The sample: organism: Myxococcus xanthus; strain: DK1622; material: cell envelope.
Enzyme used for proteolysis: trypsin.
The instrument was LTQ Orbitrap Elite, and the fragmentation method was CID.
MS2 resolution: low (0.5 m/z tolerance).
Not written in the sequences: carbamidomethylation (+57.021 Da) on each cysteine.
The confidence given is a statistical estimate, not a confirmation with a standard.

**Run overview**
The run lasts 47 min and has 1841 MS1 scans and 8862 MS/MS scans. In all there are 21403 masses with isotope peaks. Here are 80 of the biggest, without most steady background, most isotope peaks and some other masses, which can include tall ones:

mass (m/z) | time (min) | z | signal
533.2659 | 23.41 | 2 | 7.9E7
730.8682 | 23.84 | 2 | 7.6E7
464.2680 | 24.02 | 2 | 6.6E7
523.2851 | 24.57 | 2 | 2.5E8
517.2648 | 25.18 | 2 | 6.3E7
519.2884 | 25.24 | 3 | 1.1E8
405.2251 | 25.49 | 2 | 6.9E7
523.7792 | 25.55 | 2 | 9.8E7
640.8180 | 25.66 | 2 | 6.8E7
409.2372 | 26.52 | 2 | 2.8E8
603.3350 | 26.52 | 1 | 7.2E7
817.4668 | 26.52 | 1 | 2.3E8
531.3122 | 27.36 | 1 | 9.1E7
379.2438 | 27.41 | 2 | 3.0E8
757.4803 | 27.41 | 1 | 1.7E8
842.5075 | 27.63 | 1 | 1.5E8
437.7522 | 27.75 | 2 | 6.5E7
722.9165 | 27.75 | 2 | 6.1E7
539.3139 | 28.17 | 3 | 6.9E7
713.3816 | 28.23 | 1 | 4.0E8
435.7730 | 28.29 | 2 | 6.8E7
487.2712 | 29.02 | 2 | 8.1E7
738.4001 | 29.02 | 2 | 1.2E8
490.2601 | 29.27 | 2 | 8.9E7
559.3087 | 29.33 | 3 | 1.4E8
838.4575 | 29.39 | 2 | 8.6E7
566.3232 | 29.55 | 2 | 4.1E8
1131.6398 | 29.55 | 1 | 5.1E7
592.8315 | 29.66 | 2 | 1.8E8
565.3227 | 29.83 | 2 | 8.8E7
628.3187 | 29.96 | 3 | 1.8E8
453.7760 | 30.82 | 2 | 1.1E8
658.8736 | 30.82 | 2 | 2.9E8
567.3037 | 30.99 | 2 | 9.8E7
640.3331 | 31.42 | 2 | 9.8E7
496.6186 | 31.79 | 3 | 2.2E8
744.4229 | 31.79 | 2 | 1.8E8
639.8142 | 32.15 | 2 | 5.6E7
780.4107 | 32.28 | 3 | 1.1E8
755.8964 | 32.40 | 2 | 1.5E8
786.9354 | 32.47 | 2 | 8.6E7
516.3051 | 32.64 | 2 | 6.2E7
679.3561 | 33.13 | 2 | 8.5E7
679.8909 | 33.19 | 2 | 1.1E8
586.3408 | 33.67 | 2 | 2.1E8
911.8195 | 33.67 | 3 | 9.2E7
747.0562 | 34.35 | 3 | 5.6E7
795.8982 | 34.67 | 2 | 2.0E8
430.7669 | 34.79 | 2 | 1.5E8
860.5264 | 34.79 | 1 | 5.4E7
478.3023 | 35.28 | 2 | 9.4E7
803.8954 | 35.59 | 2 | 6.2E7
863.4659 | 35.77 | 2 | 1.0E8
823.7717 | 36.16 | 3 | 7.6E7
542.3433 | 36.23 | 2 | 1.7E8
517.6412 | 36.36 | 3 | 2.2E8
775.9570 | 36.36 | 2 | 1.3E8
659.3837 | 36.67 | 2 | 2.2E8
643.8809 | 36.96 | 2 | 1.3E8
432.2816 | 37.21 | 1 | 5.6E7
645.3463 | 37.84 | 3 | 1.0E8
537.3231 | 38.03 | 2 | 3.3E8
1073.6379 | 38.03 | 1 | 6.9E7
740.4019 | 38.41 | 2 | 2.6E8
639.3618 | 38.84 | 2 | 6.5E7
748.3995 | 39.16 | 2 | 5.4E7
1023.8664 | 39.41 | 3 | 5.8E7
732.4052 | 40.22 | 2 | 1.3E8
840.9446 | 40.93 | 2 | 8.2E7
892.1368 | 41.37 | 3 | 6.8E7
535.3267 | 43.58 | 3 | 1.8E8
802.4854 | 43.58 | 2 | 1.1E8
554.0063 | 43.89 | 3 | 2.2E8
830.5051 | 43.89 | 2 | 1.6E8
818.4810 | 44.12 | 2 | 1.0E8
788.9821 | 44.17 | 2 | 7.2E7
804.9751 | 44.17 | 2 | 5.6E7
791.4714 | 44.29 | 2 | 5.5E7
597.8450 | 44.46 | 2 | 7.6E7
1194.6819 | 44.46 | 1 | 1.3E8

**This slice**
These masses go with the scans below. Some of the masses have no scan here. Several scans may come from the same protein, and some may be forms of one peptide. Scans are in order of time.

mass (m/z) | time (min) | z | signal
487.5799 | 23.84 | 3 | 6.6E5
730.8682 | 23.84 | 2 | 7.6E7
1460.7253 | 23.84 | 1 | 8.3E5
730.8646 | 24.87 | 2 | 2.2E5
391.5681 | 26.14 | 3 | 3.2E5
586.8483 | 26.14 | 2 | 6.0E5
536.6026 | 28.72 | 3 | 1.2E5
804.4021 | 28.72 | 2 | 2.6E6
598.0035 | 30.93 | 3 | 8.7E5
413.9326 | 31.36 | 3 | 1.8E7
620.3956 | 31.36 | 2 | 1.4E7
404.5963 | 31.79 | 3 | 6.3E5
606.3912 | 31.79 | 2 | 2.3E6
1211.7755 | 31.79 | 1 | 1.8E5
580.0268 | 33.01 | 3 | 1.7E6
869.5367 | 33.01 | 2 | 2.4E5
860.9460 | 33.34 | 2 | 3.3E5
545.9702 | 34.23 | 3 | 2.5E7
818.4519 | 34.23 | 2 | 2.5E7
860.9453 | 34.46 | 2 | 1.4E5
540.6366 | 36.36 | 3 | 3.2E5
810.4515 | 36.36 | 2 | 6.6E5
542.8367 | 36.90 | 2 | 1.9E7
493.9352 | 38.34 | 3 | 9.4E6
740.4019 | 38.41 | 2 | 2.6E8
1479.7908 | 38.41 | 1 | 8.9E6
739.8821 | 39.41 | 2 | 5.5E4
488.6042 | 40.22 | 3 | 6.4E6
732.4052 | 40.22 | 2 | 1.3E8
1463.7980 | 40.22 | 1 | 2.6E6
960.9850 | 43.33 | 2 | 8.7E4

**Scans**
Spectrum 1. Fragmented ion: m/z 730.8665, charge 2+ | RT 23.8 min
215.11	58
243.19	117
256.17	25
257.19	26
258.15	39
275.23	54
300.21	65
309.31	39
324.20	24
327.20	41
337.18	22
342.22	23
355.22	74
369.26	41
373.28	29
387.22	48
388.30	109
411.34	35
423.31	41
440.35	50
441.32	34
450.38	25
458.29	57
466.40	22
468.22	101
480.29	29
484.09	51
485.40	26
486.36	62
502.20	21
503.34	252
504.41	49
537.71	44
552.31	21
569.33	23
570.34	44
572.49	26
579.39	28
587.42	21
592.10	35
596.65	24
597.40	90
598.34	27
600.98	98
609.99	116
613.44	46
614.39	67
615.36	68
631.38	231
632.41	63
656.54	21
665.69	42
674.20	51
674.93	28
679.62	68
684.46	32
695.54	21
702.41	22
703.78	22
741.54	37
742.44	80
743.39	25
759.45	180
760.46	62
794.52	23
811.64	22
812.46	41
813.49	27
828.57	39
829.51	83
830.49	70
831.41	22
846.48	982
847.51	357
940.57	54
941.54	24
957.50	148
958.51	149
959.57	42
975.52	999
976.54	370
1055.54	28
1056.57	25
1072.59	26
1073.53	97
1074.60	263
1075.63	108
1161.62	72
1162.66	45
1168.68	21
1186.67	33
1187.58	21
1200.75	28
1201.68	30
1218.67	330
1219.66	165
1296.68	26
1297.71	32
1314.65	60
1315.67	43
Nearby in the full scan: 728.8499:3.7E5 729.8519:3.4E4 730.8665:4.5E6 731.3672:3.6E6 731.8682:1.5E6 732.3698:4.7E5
Best candidate: LEGSVESQQDLQK [firm]
Protein: Protein transporter, outer bacterial membrane secretin (Secretin) family (MXAN_3106, Q1D7R4, Myxococcus xanthus)
Fragment assignments: y2 275.23, y3 388.30, y4 503.34, y5 631.38, y6 759.45, y7 846.48, y8 975.52, y9 1074.60, y10 1161.62, y11 1218.67, y11++ 609.99, b2 243.19, b3 300.21, b4 387.22, b6 615.36, b7 702.41, b9 958.51, b10 1073.53, b11 1186.67, b12 1314.65, y2-H2O 257.19, y2-NH3 258.15, y4-H2O 485.40, y5-H2O 613.44, y5-NH3 614.39, y6-H2O 741.54, y6-NH3 742.44, y7-H2O 828.57, y7-NH3 829.51, y8-H2O 957.50, y11-H2O++ 600.98, b4-H2O 369.26, b5-H2O 468.22, b6-H2O 597.40, b7-H2O 684.46, b8-H2O 812.46, b9-H2O 940.57, b10-H2O 1055.54, b11-H2O 1168.68, b12-H2O 1296.68, b12-NH3 1297.71, a2 215.11, a5 458.29, y4 iso1 504.41, b6-H2O iso1 598.34, y5 iso1 632.41, y6-NH3 iso1 743.39, y6 iso1 760.46, y7 iso1 847.51, b9 iso1 959.57, y8 iso1 976.54, y9 iso1 1075.63, y10 iso1 1162.66, b11 iso1 1187.58, y11 iso1 1219.66, b12 iso1 1315.67

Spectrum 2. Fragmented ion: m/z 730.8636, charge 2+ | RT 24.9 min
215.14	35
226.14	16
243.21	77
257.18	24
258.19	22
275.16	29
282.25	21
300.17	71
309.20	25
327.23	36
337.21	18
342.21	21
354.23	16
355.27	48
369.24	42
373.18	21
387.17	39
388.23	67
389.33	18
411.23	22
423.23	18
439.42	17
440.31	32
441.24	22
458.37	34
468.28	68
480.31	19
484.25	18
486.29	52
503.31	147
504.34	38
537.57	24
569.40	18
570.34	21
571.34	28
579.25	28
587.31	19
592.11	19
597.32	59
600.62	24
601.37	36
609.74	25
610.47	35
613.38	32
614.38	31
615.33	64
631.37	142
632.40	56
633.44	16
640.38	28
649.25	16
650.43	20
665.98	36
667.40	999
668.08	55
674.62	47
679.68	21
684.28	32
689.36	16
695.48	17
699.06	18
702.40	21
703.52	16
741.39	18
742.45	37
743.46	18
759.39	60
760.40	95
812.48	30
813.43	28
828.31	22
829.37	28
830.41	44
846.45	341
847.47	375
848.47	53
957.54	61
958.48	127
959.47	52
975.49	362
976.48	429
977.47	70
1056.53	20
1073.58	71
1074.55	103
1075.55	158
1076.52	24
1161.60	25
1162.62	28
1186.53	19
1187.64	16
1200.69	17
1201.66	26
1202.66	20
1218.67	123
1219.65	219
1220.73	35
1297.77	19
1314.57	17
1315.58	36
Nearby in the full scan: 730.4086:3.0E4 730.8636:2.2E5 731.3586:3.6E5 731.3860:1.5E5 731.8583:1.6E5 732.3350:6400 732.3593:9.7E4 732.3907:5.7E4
Same precursor as scan 1. Recurring here: that scan's y4, y5, y6, y7, y8, y9, y10 and y11.
Best candidate: LEGSVESQQDLQK [firm]
Protein: Protein transporter, outer bacterial membrane secretin (Secretin) family (MXAN_3106, Q1D7R4, Myxococcus xanthus)
Fragment assignments: y2 275.16, y3 388.23, y4 503.31, y5 631.37, y6 759.39, y7 846.45, y8 975.49, y9 1074.55, y10 1161.60, y11 1218.67, b2 243.21, b3 300.17, b4 387.17, b6 615.33, b7 702.40, b8 830.41, b9 958.48, b10 1073.58, b11 1186.53, y2-H2O 257.18, y5-H2O 613.38, y6-NH3 742.45, y8-H2O 957.54, y11-NH3 1201.66, b3-H2O 282.25, b4-H2O 369.24, b5-H2O 468.28, b6-H2O 597.32, b7-H2O 684.28, b8-H2O 812.48, a2 215.14, a5 458.37, y3 iso1 389.33, y4 iso1 504.34, y5 iso1 632.40, y6-NH3 iso1 743.46, b9 iso1 959.47, b11 iso1 1187.64, y11-NH3 iso1 1202.66

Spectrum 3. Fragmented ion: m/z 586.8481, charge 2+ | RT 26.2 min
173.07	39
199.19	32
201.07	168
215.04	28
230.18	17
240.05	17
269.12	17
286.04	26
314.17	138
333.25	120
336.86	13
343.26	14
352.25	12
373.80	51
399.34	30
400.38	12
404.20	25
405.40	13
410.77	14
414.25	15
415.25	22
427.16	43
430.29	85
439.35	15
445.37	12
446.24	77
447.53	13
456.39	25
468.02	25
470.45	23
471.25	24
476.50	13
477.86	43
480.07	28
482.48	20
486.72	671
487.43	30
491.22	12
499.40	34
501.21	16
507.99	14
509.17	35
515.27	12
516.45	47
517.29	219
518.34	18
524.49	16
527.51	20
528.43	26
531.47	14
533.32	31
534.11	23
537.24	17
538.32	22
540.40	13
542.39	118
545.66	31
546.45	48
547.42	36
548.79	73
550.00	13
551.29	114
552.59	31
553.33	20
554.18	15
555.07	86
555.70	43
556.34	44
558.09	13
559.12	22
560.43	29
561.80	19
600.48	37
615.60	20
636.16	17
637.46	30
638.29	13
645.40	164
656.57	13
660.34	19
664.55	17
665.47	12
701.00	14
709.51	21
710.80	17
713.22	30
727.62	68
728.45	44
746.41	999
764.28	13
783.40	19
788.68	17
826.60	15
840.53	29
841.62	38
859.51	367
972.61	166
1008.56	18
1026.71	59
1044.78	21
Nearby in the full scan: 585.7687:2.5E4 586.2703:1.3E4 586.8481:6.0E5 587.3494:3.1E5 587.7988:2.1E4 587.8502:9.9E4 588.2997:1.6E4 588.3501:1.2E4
Best candidate: AELITKAIGEK [firm]
Protein: Protein transporter, outer bacterial membrane secretin (Secretin) family (MXAN_3106, Q1D7R4, Myxococcus xanthus)
Fragment assignments: y3 333.25, y4 446.24, y5 517.29, y6 645.40, y7 746.41, y7++ 373.80, y8 859.51, y8++ 430.29, y9 972.61, y9++ 486.72, y10++ 551.29, b2 201.07, b3 314.17, b4 427.16, b5 528.43, b8 840.53, b10 1026.71, y10-H2O++ 542.39, b7-H2O 709.51, a2 173.07, a4 399.34, y5 iso1 518.34

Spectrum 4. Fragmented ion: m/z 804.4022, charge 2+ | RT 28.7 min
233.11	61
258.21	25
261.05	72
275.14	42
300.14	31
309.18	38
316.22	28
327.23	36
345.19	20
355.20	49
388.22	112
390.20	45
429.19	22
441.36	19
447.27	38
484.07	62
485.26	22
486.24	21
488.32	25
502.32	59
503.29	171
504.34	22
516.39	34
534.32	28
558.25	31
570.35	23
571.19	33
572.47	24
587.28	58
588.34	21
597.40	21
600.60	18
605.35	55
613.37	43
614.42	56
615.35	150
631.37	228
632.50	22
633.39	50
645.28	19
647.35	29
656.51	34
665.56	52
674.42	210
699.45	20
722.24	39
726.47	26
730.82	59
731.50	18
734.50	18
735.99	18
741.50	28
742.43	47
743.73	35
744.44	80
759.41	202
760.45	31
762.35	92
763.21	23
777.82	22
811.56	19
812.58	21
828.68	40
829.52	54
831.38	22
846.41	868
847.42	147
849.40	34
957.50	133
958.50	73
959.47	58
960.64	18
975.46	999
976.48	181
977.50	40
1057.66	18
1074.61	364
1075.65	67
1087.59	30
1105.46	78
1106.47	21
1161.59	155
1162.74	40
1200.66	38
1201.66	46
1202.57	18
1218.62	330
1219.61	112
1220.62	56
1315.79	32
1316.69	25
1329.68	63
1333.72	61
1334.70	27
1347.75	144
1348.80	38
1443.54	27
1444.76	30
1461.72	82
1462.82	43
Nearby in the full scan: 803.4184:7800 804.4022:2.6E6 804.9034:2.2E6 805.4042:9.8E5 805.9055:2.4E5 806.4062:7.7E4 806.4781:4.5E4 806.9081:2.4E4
Relative to scan 1, this peptide measures about 147.07 Da heavier. The peaks in common include scan 1's y4, y5, y6, y7, y8, y9, y10 and y11. Moved by the same mass: scan 1's b2 to 390.20 (b3 here), b3 to 447.27 (b4 here), b4 to 534.32 (b5 here), b6 to 762.35 (b7 here), b7 to 849.40 (b8 here).
Best candidate: FLEGSVESQQDLQK [firm]
Protein: Protein transporter, outer bacterial membrane secretin (Secretin) family (MXAN_3106, Q1D7R4, Myxococcus xanthus)
Fragment assignments: y2 275.14, y3 388.22, y4 503.29, y5 631.37, y6 759.41, y7 846.41, y8 975.46, y9 1074.61, y10 1161.59, y11 1218.62, y12 1347.75, y12++ 674.42, b3 390.20, b4 447.27, b5 534.32, b6 633.39, b7 762.35, b8 849.40, b9 977.50, b10 1105.46, b12 1333.72, b13 1461.72, y2-NH3 258.21, y5-H2O 613.37, y5-NH3 614.42, y6-H2O 741.50, y6-NH3 742.43, y8-H2O 957.50, y11-H2O 1200.66, y11-NH3 1201.66, y12-H2O 1329.68, b4-H2O 429.19, b6-H2O 615.35, b7-H2O 744.44, b8-H2O 831.38, b10-H2O 1087.59, b13-NH3 1444.76, a2 233.11, a6 605.35, y4 iso1 504.34, y5 iso1 632.50, y6 iso1 760.45, b7 iso1 763.21, y7 iso1 847.42, y8 iso1 976.48, y9 iso1 1075.65, b10 iso1 1106.47, y10 iso1 1162.74, y11 iso1 1219.61, b12 iso1 1334.70, y12 iso1 1348.80, b13 iso1 1462.82

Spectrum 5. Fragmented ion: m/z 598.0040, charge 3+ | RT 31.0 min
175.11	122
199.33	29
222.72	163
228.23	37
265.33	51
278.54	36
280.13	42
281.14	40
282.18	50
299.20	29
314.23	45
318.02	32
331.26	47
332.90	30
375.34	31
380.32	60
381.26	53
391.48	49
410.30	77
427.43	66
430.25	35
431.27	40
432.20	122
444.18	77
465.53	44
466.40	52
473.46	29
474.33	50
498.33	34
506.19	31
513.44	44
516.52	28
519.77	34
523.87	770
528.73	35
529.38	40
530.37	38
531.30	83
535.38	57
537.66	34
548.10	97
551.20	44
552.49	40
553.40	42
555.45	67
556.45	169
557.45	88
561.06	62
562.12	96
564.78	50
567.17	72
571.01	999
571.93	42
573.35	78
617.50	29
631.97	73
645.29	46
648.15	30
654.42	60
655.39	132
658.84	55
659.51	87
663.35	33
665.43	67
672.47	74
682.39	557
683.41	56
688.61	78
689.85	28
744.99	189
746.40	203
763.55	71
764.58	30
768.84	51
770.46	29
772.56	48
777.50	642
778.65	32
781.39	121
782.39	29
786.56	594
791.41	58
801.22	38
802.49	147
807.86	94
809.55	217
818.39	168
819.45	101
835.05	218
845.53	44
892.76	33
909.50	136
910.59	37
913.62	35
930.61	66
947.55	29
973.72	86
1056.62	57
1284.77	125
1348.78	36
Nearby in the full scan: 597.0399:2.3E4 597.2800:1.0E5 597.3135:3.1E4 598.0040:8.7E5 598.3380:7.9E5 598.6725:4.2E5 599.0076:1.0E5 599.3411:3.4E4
Best candidate: RM(ox)ILSEVQFVEIRR [firm]
Protein: Protein transporter, outer bacterial membrane secretin (Secretin) family (MXAN_3106, Q1D7R4, Myxococcus xanthus)
Fragment assignments: y1 175.11, y2 331.26, y3 444.18, y3++ 222.72, y4 573.35, y5 672.47, y7 947.55, y7++ 474.33, y8++ 523.87, y10++ 631.97, y11++ 688.61, y12++ 744.99, y13++ 818.39, b6 746.40, b7 845.53, b8 973.72, b11 1348.78, y4-NH3 556.45, y5-H2O 654.42, y5-NH3 655.39, y6-NH3 802.49, b13++ or y13-H2O++ 809.55

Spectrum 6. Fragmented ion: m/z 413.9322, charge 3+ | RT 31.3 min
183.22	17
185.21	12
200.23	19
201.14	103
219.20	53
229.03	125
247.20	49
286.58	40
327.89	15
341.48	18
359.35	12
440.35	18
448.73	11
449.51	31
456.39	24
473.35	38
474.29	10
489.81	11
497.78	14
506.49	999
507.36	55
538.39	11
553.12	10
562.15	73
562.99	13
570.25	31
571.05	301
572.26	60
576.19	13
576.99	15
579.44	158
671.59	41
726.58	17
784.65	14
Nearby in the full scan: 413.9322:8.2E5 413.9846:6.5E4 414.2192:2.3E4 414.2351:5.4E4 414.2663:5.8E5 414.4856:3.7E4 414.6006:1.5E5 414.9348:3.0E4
Best candidate: VENLLVVGIKR [firm]
Protein: Protein transporter, outer bacterial membrane secretin (Secretin) family (MXAN_3106, Q1D7R4, Myxococcus xanthus)
Fragment assignments: y4 473.35, y6 671.59, y8++ 449.51, y9++ 506.49, y10++ 571.05, b2 229.03, y10-H2O++ 562.15, a2 201.14, y4 iso1 474.29

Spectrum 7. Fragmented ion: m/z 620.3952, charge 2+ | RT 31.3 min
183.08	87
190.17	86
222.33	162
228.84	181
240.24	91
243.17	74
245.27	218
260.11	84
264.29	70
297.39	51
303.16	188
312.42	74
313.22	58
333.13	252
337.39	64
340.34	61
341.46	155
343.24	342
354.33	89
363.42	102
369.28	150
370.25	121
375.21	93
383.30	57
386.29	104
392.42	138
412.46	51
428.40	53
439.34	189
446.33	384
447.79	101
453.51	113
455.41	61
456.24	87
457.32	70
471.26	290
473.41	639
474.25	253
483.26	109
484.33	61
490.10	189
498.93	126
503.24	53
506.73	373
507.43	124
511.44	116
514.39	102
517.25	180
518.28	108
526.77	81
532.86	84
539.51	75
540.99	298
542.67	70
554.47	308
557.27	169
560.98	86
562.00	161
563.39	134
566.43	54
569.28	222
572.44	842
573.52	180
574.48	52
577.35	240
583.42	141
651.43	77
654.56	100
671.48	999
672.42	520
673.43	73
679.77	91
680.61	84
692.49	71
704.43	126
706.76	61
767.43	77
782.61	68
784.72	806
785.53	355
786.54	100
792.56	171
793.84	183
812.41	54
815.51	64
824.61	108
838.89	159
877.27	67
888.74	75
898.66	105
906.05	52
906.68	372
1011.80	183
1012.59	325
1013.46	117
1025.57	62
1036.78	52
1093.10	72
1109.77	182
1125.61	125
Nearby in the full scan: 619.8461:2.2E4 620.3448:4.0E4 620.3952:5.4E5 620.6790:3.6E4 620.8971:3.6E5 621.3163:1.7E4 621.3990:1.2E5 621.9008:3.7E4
Same neutral mass as scan 6, at another charge and at about the same time. Shared peaks include scan 6's y4, y6 and y9++.
Best candidate: VENLLVVGIKR [firm]
Protein: Protein transporter, outer bacterial membrane secretin (Secretin) family (MXAN_3106, Q1D7R4, Myxococcus xanthus)
Fragment assignments: y2 303.16, y4 473.41, y5 572.44, y6 671.48, y7 784.72, y9 1011.80, y9++ 506.73, b3 343.24, b4 456.24, b5 569.28, b7 767.43, b8 824.61, y4-H2O 455.41, b4-NH3 439.34, b6-NH3 651.43, a4 428.40, y4 iso1 474.25, y5 iso1 573.52, y6 iso1 672.42, y7 iso1 785.53

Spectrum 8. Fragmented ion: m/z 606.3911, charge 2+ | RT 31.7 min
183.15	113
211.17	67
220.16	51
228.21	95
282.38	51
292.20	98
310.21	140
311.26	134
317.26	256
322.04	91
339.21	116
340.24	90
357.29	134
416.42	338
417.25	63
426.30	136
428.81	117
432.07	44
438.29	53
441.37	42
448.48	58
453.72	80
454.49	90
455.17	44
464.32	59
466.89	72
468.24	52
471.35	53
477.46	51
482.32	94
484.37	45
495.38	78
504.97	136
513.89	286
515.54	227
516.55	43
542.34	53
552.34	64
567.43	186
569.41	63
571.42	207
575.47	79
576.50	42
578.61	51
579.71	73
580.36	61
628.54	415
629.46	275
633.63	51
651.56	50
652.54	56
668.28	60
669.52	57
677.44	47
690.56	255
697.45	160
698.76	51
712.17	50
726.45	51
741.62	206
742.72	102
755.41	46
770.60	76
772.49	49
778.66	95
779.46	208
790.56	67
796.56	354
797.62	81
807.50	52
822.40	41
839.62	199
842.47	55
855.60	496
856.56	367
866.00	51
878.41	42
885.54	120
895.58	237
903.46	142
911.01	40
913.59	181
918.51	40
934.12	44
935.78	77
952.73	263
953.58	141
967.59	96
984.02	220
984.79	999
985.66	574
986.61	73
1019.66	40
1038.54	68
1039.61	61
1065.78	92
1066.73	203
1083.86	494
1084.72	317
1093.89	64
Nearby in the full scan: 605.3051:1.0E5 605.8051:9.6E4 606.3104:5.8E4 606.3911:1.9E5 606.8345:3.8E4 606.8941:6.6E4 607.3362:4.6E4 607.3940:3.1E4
Best candidate: KVENLLVVGIK [firm]
Protein: Protein transporter, outer bacterial membrane secretin (Secretin) family (MXAN_3106, Q1D7R4, Myxococcus xanthus)
Fragment assignments: y3 317.26, y4 416.42, y5 515.54, y6 628.54, y7 741.62, y8 855.60, y9 984.79, y10 1083.86, b2 228.21, b3 357.29, b4 471.35, b6 697.45, b7 796.56, b8 895.58, b9 952.73, b10 1065.78, y9-NH3 967.59, y10-NH3 1066.73, b2-NH3 211.17, b3-H2O 339.21, b4-NH3 454.49, b5-NH3 567.43, b7-H2O 778.66, b7-NH3 779.46, b9-NH3 935.78, y4 iso1 417.25, y5 iso1 516.55, y7 iso1 742.72, b7 iso1 797.62, b9 iso1 953.58, y9 iso1 985.66, y10 iso1 1084.72

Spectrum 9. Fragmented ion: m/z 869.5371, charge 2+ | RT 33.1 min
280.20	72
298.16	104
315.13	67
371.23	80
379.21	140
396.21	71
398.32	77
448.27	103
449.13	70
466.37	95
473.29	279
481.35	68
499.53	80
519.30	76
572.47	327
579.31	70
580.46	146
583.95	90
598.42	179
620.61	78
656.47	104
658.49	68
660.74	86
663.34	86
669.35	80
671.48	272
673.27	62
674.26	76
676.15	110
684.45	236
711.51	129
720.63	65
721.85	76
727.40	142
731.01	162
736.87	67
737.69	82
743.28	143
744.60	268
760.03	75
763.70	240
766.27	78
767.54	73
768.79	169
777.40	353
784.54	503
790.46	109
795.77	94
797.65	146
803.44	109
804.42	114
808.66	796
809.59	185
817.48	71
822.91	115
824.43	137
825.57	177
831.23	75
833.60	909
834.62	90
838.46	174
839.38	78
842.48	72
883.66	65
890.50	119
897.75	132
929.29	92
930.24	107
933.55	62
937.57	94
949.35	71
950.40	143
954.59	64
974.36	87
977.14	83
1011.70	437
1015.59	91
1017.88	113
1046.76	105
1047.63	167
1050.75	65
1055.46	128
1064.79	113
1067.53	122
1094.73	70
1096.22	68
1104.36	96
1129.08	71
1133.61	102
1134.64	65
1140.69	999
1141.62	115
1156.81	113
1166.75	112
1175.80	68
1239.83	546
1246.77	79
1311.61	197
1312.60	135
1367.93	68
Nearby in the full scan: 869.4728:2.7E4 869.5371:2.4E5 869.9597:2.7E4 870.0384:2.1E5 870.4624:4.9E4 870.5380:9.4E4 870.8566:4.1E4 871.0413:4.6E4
Relative to scan 7, this peptide measures about 498.28 Da heavier. Recurring here: that scan's y4, y5, y6, y7 and y9. Shifted by that mass: scan 7's b4 to 954.59 (b9 here), b5 to 1067.53 (b10 here).
Best candidate: AIGEKVENLLVVGIKR [firm]
Protein: Protein transporter, outer bacterial membrane secretin (Secretin) family (MXAN_3106, Q1D7R4, Myxococcus xanthus)
Fragment assignments: y4 473.29, y5 572.47, y6 671.48, y7 784.54, y8 897.75, y9 1011.70, y10 1140.69, y11 1239.83, y11++ 620.61, y12 1367.93, y12++ 684.45, y14++ 777.40, b4 371.23, b6 598.42, b7 727.40, b9 954.59, b10 1067.53, b11 1166.75, y3-H2O 398.32, y7-NH3 767.54, b5-H2O 481.35, b6-H2O 580.46, b8-NH3 824.43, b9-NH3 937.57, b10-NH3 1050.75, y10 iso1 1141.62

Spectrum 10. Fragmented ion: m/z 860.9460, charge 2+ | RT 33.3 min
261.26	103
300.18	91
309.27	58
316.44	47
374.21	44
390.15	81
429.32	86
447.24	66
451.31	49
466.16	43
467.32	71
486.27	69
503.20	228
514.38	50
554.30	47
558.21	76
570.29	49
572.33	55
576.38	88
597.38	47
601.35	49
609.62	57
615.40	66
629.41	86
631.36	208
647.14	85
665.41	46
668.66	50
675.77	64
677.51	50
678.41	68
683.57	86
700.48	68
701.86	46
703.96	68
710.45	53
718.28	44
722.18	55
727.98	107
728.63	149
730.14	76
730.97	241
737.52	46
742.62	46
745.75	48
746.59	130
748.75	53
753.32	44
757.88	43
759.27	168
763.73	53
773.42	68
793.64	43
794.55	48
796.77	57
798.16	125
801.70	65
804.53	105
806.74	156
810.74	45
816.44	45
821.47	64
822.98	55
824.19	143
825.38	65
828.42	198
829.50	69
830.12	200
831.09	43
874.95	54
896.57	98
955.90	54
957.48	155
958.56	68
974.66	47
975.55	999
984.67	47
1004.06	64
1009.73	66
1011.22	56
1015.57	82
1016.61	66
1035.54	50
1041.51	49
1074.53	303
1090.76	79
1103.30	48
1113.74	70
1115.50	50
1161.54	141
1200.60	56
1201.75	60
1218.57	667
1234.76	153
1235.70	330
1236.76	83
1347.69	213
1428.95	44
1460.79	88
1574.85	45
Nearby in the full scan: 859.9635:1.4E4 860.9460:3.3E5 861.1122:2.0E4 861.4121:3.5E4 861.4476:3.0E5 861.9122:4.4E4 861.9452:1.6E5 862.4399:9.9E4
Compared with scan 4, this peptide measures about 113.09 Da heavier. Shared peaks include scan 4's y5, y6, y8, y9, y10, y11 and y12. Moved by the same mass, divided by the ion's charge: scan 4's b5 to 647.14 (b6 here), b6 to 746.59 (b7 here), b13 to 1574.85 (b14 here), y12++ to 730.97 (y13++ here).
Best candidate: IFLEGSVESQQDLQK [firm]
Protein: Protein transporter, outer bacterial membrane secretin (Secretin) family (MXAN_3106, Q1D7R4, Myxococcus xanthus)
Fragment assignments: y5 631.36, y6 759.27, y8 975.55, y9 1074.53, y10 1161.54, y11 1218.57, y12 1347.69, y13 1460.79, y13++ 730.97, y14++ 804.53, b2 261.26, b3 374.21, b6 647.14, b7 746.59, b14 1574.85, y7-H2O 828.42, y8-H2O 957.48, b6-H2O 629.41, y4 or b4 503.20

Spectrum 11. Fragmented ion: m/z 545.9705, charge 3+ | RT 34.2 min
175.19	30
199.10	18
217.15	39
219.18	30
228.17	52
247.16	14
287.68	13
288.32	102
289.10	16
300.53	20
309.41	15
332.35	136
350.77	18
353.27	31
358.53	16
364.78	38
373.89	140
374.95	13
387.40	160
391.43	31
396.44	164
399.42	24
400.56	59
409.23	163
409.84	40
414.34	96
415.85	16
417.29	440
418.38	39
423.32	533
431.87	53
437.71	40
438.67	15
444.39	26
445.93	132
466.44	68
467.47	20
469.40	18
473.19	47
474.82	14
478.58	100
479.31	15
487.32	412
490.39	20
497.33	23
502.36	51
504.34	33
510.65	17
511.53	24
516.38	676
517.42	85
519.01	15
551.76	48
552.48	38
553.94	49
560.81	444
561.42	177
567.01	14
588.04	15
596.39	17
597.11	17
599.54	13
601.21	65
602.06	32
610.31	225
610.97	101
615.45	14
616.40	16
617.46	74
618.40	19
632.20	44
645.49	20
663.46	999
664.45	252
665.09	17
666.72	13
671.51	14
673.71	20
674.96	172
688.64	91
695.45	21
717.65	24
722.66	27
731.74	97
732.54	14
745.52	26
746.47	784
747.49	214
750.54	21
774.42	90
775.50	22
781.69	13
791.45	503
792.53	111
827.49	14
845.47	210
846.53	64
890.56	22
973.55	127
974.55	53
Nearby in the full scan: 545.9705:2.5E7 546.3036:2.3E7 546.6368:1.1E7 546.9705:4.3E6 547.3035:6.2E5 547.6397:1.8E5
Relative to scan 5, this peptide measures about 156.10 Da lighter. Shared peaks include scan 5's b6, b7, b8 and y1. Moved by the same mass, divided by the ion's charge: that scan's y3 to 288.32 (y2 here), y5 to 516.38 (y4 here), y7 to 791.45 (y6 here), y7++ to 396.44 (y6++ here), y8++ to 445.93 (y7++ here).
Best candidate: RM(ox)ILSEVQFVEIR [firm]
Protein: Protein transporter, outer bacterial membrane secretin (Secretin) family (MXAN_3106, Q1D7R4, Myxococcus xanthus)
Fragment assignments: y1 175.19, y2 288.32, y4 516.38, y5 663.46, y5++ 332.35, y6 791.45, y6++ 396.44, y7 890.56, y7++ 445.93, y9++ 553.94, b5 617.46, b6 746.47, b6++ 373.89, b7 845.47, b7++ 423.32, b8 973.55, b8++ 487.32, b9++ 560.81, b11++ 674.96, y5-H2O 645.49, y6-NH3 774.42, y6-H2O++ 387.40, b7-H2O++ 414.34, y3 or b3 417.29, y10++ or b10++ 610.31, b12++ or y12-H2O++ 731.74, y4 iso1 517.42, b5 iso1 618.40, y5 iso1 664.45, b6 iso1 747.49, y6-NH3 iso1 775.50, y6 iso1 792.53, b7 iso1 846.53, b8 iso1 974.55

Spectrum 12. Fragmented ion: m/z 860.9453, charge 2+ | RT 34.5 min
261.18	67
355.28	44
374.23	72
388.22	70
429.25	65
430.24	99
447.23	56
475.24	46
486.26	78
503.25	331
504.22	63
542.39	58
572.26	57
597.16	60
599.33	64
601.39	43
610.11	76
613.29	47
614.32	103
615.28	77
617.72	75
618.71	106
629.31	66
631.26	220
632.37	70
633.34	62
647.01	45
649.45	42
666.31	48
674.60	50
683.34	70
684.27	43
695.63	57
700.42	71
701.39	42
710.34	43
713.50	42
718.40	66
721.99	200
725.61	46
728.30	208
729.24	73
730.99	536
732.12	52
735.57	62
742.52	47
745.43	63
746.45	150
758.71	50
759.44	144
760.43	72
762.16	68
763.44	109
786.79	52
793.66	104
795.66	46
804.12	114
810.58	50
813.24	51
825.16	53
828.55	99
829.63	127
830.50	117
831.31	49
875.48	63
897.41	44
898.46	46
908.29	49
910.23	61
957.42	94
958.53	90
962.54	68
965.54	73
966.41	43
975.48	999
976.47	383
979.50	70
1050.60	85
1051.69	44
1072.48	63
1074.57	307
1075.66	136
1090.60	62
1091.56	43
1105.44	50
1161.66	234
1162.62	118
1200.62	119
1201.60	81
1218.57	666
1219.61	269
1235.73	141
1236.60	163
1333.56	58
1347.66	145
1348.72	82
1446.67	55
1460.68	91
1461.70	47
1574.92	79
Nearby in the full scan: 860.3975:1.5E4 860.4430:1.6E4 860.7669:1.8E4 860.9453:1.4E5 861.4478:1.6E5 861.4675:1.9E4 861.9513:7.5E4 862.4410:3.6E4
Same precursor as scan 10. Shared peaks include scan 10's y6, y8, y9, y10, y11, y12, y13 and y13++.
Best candidate: IFLEGSVESQQDLQK [firm]
Protein: Protein transporter, outer bacterial membrane secretin (Secretin) family (MXAN_3106, Q1D7R4, Myxococcus xanthus)
Fragment assignments: y3 388.22, y5 631.26, y6 759.44, y8 975.48, y9 1074.57, y10 1161.66, y11 1218.57, y12 1347.66, y13 1460.68, y13++ 730.99, b2 261.18, b3 374.23, b7 746.45, b8 875.48, b9 962.54, b10 1090.60, b12 1333.56, b13 1446.67, b14 1574.92, y5-H2O 613.29, y5-NH3 614.32, y8-H2O 957.42, y13-H2O++ 721.99, b5-H2O 542.39, b6-H2O 629.31, b7-H2O 728.30, b10-H2O 1072.48, a4 475.24, a7 718.40, y4 or b4 503.25, b11-H2O or y11-H2O 1200.62, y5 iso1 632.37, b7-H2O iso1 729.24, y6 iso1 760.43, y8 iso1 976.47, y9 iso1 1075.66, b10 iso1 1091.56, y10 iso1 1162.62, y11 iso1 1219.61, y12 iso1 1348.72, y13 iso1 1461.70

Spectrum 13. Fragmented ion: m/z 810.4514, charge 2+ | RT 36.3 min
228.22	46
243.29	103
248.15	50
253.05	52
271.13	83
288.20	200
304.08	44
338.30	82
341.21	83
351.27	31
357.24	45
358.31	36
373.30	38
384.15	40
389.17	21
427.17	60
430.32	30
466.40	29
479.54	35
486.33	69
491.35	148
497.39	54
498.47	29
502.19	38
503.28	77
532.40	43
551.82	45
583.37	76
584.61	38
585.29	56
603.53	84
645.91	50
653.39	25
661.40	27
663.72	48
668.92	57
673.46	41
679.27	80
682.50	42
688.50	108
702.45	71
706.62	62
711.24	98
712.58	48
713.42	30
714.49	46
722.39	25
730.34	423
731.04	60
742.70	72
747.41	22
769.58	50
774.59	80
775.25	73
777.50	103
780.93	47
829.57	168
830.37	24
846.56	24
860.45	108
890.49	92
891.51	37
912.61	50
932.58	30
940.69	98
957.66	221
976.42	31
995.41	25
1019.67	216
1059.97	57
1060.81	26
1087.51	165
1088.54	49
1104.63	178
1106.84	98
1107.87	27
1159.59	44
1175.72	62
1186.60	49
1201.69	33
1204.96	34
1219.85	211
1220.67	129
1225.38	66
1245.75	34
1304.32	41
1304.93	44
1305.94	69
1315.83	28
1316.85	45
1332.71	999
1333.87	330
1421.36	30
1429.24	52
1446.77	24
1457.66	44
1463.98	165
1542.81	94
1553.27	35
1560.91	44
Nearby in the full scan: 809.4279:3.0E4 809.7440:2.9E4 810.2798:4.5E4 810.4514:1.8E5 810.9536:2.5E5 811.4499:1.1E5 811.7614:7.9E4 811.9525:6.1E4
Relative to scan 11, the neutral mass is about 16.00 Da lighter. Shared peaks include scan 11's y7. Shifted by that mass: that scan's b6 to 730.34, b7 to 829.57, b8 to 957.66.
Best candidate: RMILSEVQFVEIR [firm]
Protein: Protein transporter, outer bacterial membrane secretin (Secretin) family (MXAN_3106, Q1D7R4, Myxococcus xanthus)
Fragment assignments: y7 890.49, y8 1019.67, y9 1106.84, y10 1219.85, y12 1463.98, b6 730.34, b7 829.57, b8 957.66, b9 1104.63, y10-H2O 1201.69, y12-NH3 1446.77, b2-NH3 271.13, b3-NH3 384.15, b4-NH3 497.39, b5-H2O 583.37, b8-NH3 940.69, b9-NH3 1087.51, b10-NH3 1186.60, a3 373.30, a4 486.33, b2 or y2 288.20, y11 or b11 1332.71, y7 iso1 891.51, y9 iso1 1107.87, y10 iso1 1220.67

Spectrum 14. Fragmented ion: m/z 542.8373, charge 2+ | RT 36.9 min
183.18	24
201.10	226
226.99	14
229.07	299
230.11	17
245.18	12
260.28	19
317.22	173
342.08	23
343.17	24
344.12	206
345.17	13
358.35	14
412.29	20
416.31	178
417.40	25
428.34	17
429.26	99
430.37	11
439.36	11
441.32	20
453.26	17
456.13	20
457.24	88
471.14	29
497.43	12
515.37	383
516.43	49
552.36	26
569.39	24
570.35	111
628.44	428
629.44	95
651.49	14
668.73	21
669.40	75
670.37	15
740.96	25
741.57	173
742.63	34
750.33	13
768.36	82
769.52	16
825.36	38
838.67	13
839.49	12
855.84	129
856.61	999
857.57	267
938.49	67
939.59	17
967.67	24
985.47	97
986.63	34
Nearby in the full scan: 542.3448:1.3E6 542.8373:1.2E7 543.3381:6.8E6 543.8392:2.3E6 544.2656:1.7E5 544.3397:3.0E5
Relative to scan 8, this peptide measures about 127.11 Da lighter. Shared peaks include that scan's y3, y4, y5, y6 and y7. Moved by the same mass: that scan's b4 to 344.12 (b3 here), b6 to 570.35 (b5 here), b7 to 669.40 (b6 here), b8 to 768.36 (b7 here), b9 to 825.36 (b8 here).
Best candidate: VEN(deam)LLVVGIK [firm]
Protein: Protein transporter, outer bacterial membrane secretin (Secretin) family (MXAN_3106, Q1D7R4, Myxococcus xanthus)
Fragment assignments: y3 317.22, y4 416.31, y5 515.37, y6 628.44, y7 741.57, y8 856.61, y9 985.47, b2 229.07, b3 344.12, b4 457.24, b5 570.35, b6 669.40, b7 768.36, b8 825.36, b9 938.49, y9-H2O 967.67, b5-H2O 552.36, a2 201.10, a4 429.26, y4 iso1 417.40, y5 iso1 516.43, y6 iso1 629.44, b6 iso1 670.37, y7 iso1 742.63, b7 iso1 769.52, y8 iso1 857.57, b9 iso1 939.59, y9 iso1 986.63

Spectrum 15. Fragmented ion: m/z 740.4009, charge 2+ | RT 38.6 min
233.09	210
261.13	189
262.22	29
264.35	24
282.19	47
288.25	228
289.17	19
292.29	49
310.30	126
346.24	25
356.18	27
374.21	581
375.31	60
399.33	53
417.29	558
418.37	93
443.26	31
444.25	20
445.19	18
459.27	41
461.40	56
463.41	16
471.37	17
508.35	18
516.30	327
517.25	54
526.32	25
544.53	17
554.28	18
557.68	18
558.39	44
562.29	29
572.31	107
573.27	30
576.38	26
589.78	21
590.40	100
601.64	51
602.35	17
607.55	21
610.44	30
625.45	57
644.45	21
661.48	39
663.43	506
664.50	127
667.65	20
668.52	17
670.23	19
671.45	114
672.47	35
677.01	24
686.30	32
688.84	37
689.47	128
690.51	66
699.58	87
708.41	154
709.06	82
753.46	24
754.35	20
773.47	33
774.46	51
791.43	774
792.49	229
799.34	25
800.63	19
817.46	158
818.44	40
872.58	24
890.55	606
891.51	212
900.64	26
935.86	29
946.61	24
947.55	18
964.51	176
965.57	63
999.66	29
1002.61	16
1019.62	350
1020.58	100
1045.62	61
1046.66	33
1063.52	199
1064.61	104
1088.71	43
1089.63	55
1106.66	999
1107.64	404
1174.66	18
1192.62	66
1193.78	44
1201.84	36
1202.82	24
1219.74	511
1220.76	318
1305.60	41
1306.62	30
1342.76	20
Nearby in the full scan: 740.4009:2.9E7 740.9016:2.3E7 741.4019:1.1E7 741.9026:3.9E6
Relative to scan 11, the neutral mass is about 156.10 Da lighter. Recurring here: that scan's y2, y4, y5, y6 and y7. Moved by the same mass: that scan's b5 to 461.40 (b4 here), b6 to 590.40 (b5 here), b7 to 689.47 (b6 here), b8 to 817.46 (b7 here).
Best candidate: M(ox)ILSEVQFVEIR [firm]
Protein: Protein transporter, outer bacterial membrane secretin (Secretin) family (MXAN_3106, Q1D7R4, Myxococcus xanthus)
Fragment assignments: y2 288.25, y3 417.29, y4 516.30, y5 663.43, y6 791.43, y7 890.55, y8 1019.62, y9 1106.66, y10 1219.74, y10++ 610.44, b2 261.13, b3 374.21, b4 461.40, b5 590.40, b6 689.47, b7 817.46, b8 964.51, b9 1063.52, b10 1192.62, b11 1305.60, y3-H2O 399.33, y6-H2O 773.47, y6-NH3 774.46, y7-H2O 872.58, y9-H2O 1088.71, y9-NH3 1089.63, b3-H2O 356.18, b4-H2O 443.26, b5-H2O 572.31, b6-H2O 671.45, b7-H2O 799.34, b8-H2O 946.61, b9-H2O 1045.62, b10-H2O 1174.66, a2 233.09, a3 346.24, a5 562.29, b3 iso1 375.31, y3 iso1 418.37, y4 iso1 517.25, y5 iso1 664.50, b6-H2O iso1 672.47, b6 iso1 690.51, y6 iso1 792.49, b7 iso1 818.44, y7 iso1 891.51, b8 iso1 965.57, y8 iso1 1020.58, b9 iso1 1064.61, y9 iso1 1107.64, b10 iso1 1193.78, y10 iso1 1220.76, b11 iso1 1306.62

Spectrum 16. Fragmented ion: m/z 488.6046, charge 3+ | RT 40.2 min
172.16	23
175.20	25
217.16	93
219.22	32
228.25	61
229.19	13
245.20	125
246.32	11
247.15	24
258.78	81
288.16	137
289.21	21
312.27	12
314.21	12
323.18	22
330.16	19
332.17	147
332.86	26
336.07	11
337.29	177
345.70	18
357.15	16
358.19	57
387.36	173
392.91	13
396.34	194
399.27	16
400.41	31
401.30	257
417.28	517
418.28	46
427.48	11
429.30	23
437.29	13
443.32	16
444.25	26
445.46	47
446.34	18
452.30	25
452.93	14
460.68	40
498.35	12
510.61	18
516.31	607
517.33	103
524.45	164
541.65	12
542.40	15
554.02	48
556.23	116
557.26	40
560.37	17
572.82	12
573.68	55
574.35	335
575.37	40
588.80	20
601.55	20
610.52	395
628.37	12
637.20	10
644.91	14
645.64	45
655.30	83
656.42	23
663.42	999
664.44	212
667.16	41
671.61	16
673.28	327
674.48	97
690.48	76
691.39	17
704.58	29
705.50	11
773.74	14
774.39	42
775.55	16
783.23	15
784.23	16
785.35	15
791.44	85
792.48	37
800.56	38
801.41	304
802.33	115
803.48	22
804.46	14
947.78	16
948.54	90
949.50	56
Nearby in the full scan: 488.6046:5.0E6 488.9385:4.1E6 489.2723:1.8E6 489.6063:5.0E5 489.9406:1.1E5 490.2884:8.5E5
Against scan 15, the neutral mass is about 16.00 Da lighter. The peaks in common include scan 15's y2, y3, y4, y5, y6 and y10++. Moved by the same mass: scan 15's b2 to 245.20, b3 to 358.19, b5 to 574.35, b6 to 673.28, b7 to 801.41.
Best candidate: MILSEVQFVEIR [firm]
Protein: Protein transporter, outer bacterial membrane secretin (Secretin) family (MXAN_3106, Q1D7R4, Myxococcus xanthus)
Fragment assignments: y1 175.20, y2 288.16, y3 417.28, y4 516.31, y4++ 258.78, y5 663.42, y5++ 332.17, y6 791.44, y6++ 396.34, y9++ 554.02, y10++ 610.52, b2 245.20, b3 358.19, b5 574.35, b6 673.28, b6++ 337.29, b7 801.41, b7++ 401.30, b8 948.54, b9++ 524.45, b10++ 588.80, y6-NH3 774.39, y6-H2O++ 387.36, b5-H2O 556.23, b6-H2O 655.30, a2 217.16, y3 iso1 418.28, y4 iso1 517.33, b5-H2O iso1 557.26, b5 iso1 575.37, b6-H2O iso1 656.42, y5 iso1 664.44, y6-NH3 iso1 775.55, y6 iso1 792.48, b7 iso1 802.33, b8 iso1 949.50

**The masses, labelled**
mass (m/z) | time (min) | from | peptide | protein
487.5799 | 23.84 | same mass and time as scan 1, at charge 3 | LEGSVESQQDLQK | Protein transporter, outer bacterial membrane secretin (Secretin) family (Q1D7R4)
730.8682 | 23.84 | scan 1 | LEGSVESQQDLQK | Protein transporter, outer bacterial membrane secretin (Secretin) family (Q1D7R4)
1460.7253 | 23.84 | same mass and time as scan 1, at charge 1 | LEGSVESQQDLQK | Protein transporter, outer bacterial membrane secretin (Secretin) family (Q1D7R4)
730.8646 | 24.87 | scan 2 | LEGSVESQQDLQK | Protein transporter, outer bacterial membrane secretin (Secretin) family (Q1D7R4)
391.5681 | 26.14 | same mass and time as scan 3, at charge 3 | AELITKAIGEK | Protein transporter, outer bacterial membrane secretin (Secretin) family (Q1D7R4)
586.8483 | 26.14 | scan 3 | AELITKAIGEK | Protein transporter, outer bacterial membrane secretin (Secretin) family (Q1D7R4)
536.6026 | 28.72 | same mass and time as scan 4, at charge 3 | FLEGSVESQQDLQK | Protein transporter, outer bacterial membrane secretin (Secretin) family (Q1D7R4)
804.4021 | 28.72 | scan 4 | FLEGSVESQQDLQK | Protein transporter, outer bacterial membrane secretin (Secretin) family (Q1D7R4)
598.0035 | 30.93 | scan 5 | RM(ox)ILSEVQFVEIRR | Protein transporter, outer bacterial membrane secretin (Secretin) family (Q1D7R4)
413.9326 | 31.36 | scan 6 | VENLLVVGIKR | Protein transporter, outer bacterial membrane secretin (Secretin) family (Q1D7R4)
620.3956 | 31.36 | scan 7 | VENLLVVGIKR | Protein transporter, outer bacterial membrane secretin (Secretin) family (Q1D7R4)
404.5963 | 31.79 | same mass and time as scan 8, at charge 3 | KVENLLVVGIK | Protein transporter, outer bacterial membrane secretin (Secretin) family (Q1D7R4)
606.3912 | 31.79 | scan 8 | KVENLLVVGIK | Protein transporter, outer bacterial membrane secretin (Secretin) family (Q1D7R4)
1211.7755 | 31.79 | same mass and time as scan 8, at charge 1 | KVENLLVVGIK | Protein transporter, outer bacterial membrane secretin (Secretin) family (Q1D7R4)
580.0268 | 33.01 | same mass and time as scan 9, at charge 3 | AIGEKVENLLVVGIKR | Protein transporter, outer bacterial membrane secretin (Secretin) family (Q1D7R4)
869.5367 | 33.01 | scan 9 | AIGEKVENLLVVGIKR | Protein transporter, outer bacterial membrane secretin (Secretin) family (Q1D7R4)
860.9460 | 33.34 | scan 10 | IFLEGSVESQQDLQK | Protein transporter, outer bacterial membrane secretin (Secretin) family (Q1D7R4)
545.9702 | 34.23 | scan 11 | RM(ox)ILSEVQFVEIR | Protein transporter, outer bacterial membrane secretin (Secretin) family (Q1D7R4)
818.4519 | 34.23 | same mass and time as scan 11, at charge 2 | RM(ox)ILSEVQFVEIR | Protein transporter, outer bacterial membrane secretin (Secretin) family (Q1D7R4)
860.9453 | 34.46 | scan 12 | IFLEGSVESQQDLQK | Protein transporter, outer bacterial membrane secretin (Secretin) family (Q1D7R4)
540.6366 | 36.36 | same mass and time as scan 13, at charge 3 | RMILSEVQFVEIR | Protein transporter, outer bacterial membrane secretin (Secretin) family (Q1D7R4)
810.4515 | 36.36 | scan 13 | RMILSEVQFVEIR | Protein transporter, outer bacterial membrane secretin (Secretin) family (Q1D7R4)
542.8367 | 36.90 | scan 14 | VEN(deam)LLVVGIK | Protein transporter, outer bacterial membrane secretin (Secretin) family (Q1D7R4)
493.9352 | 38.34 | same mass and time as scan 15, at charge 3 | M(ox)ILSEVQFVEIR | Protein transporter, outer bacterial membrane secretin (Secretin) family (Q1D7R4)
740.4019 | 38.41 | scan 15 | M(ox)ILSEVQFVEIR | Protein transporter, outer bacterial membrane secretin (Secretin) family (Q1D7R4)
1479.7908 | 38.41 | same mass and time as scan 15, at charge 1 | M(ox)ILSEVQFVEIR | Protein transporter, outer bacterial membrane secretin (Secretin) family (Q1D7R4)
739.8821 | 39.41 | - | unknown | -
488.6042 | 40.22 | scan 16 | MILSEVQFVEIR | Protein transporter, outer bacterial membrane secretin (Secretin) family (Q1D7R4)
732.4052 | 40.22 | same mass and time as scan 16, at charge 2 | MILSEVQFVEIR | Protein transporter, outer bacterial membrane secretin (Secretin) family (Q1D7R4)
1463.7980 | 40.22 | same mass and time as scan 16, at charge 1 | MILSEVQFVEIR | Protein transporter, outer bacterial membrane secretin (Secretin) family (Q1D7R4)
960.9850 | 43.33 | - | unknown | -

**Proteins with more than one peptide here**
- Scans 1, 2, 3, 4, 5, 6, 7, 8, 9, 10, 11, 12, 13, 14, 15 and 16: 11 peptides of Protein transporter, outer bacterial membrane secretin (Secretin) family (MXAN_3106, Q1D7R4, Myxococcus xanthus). These scans cover residues 190-239 of its 482 residues.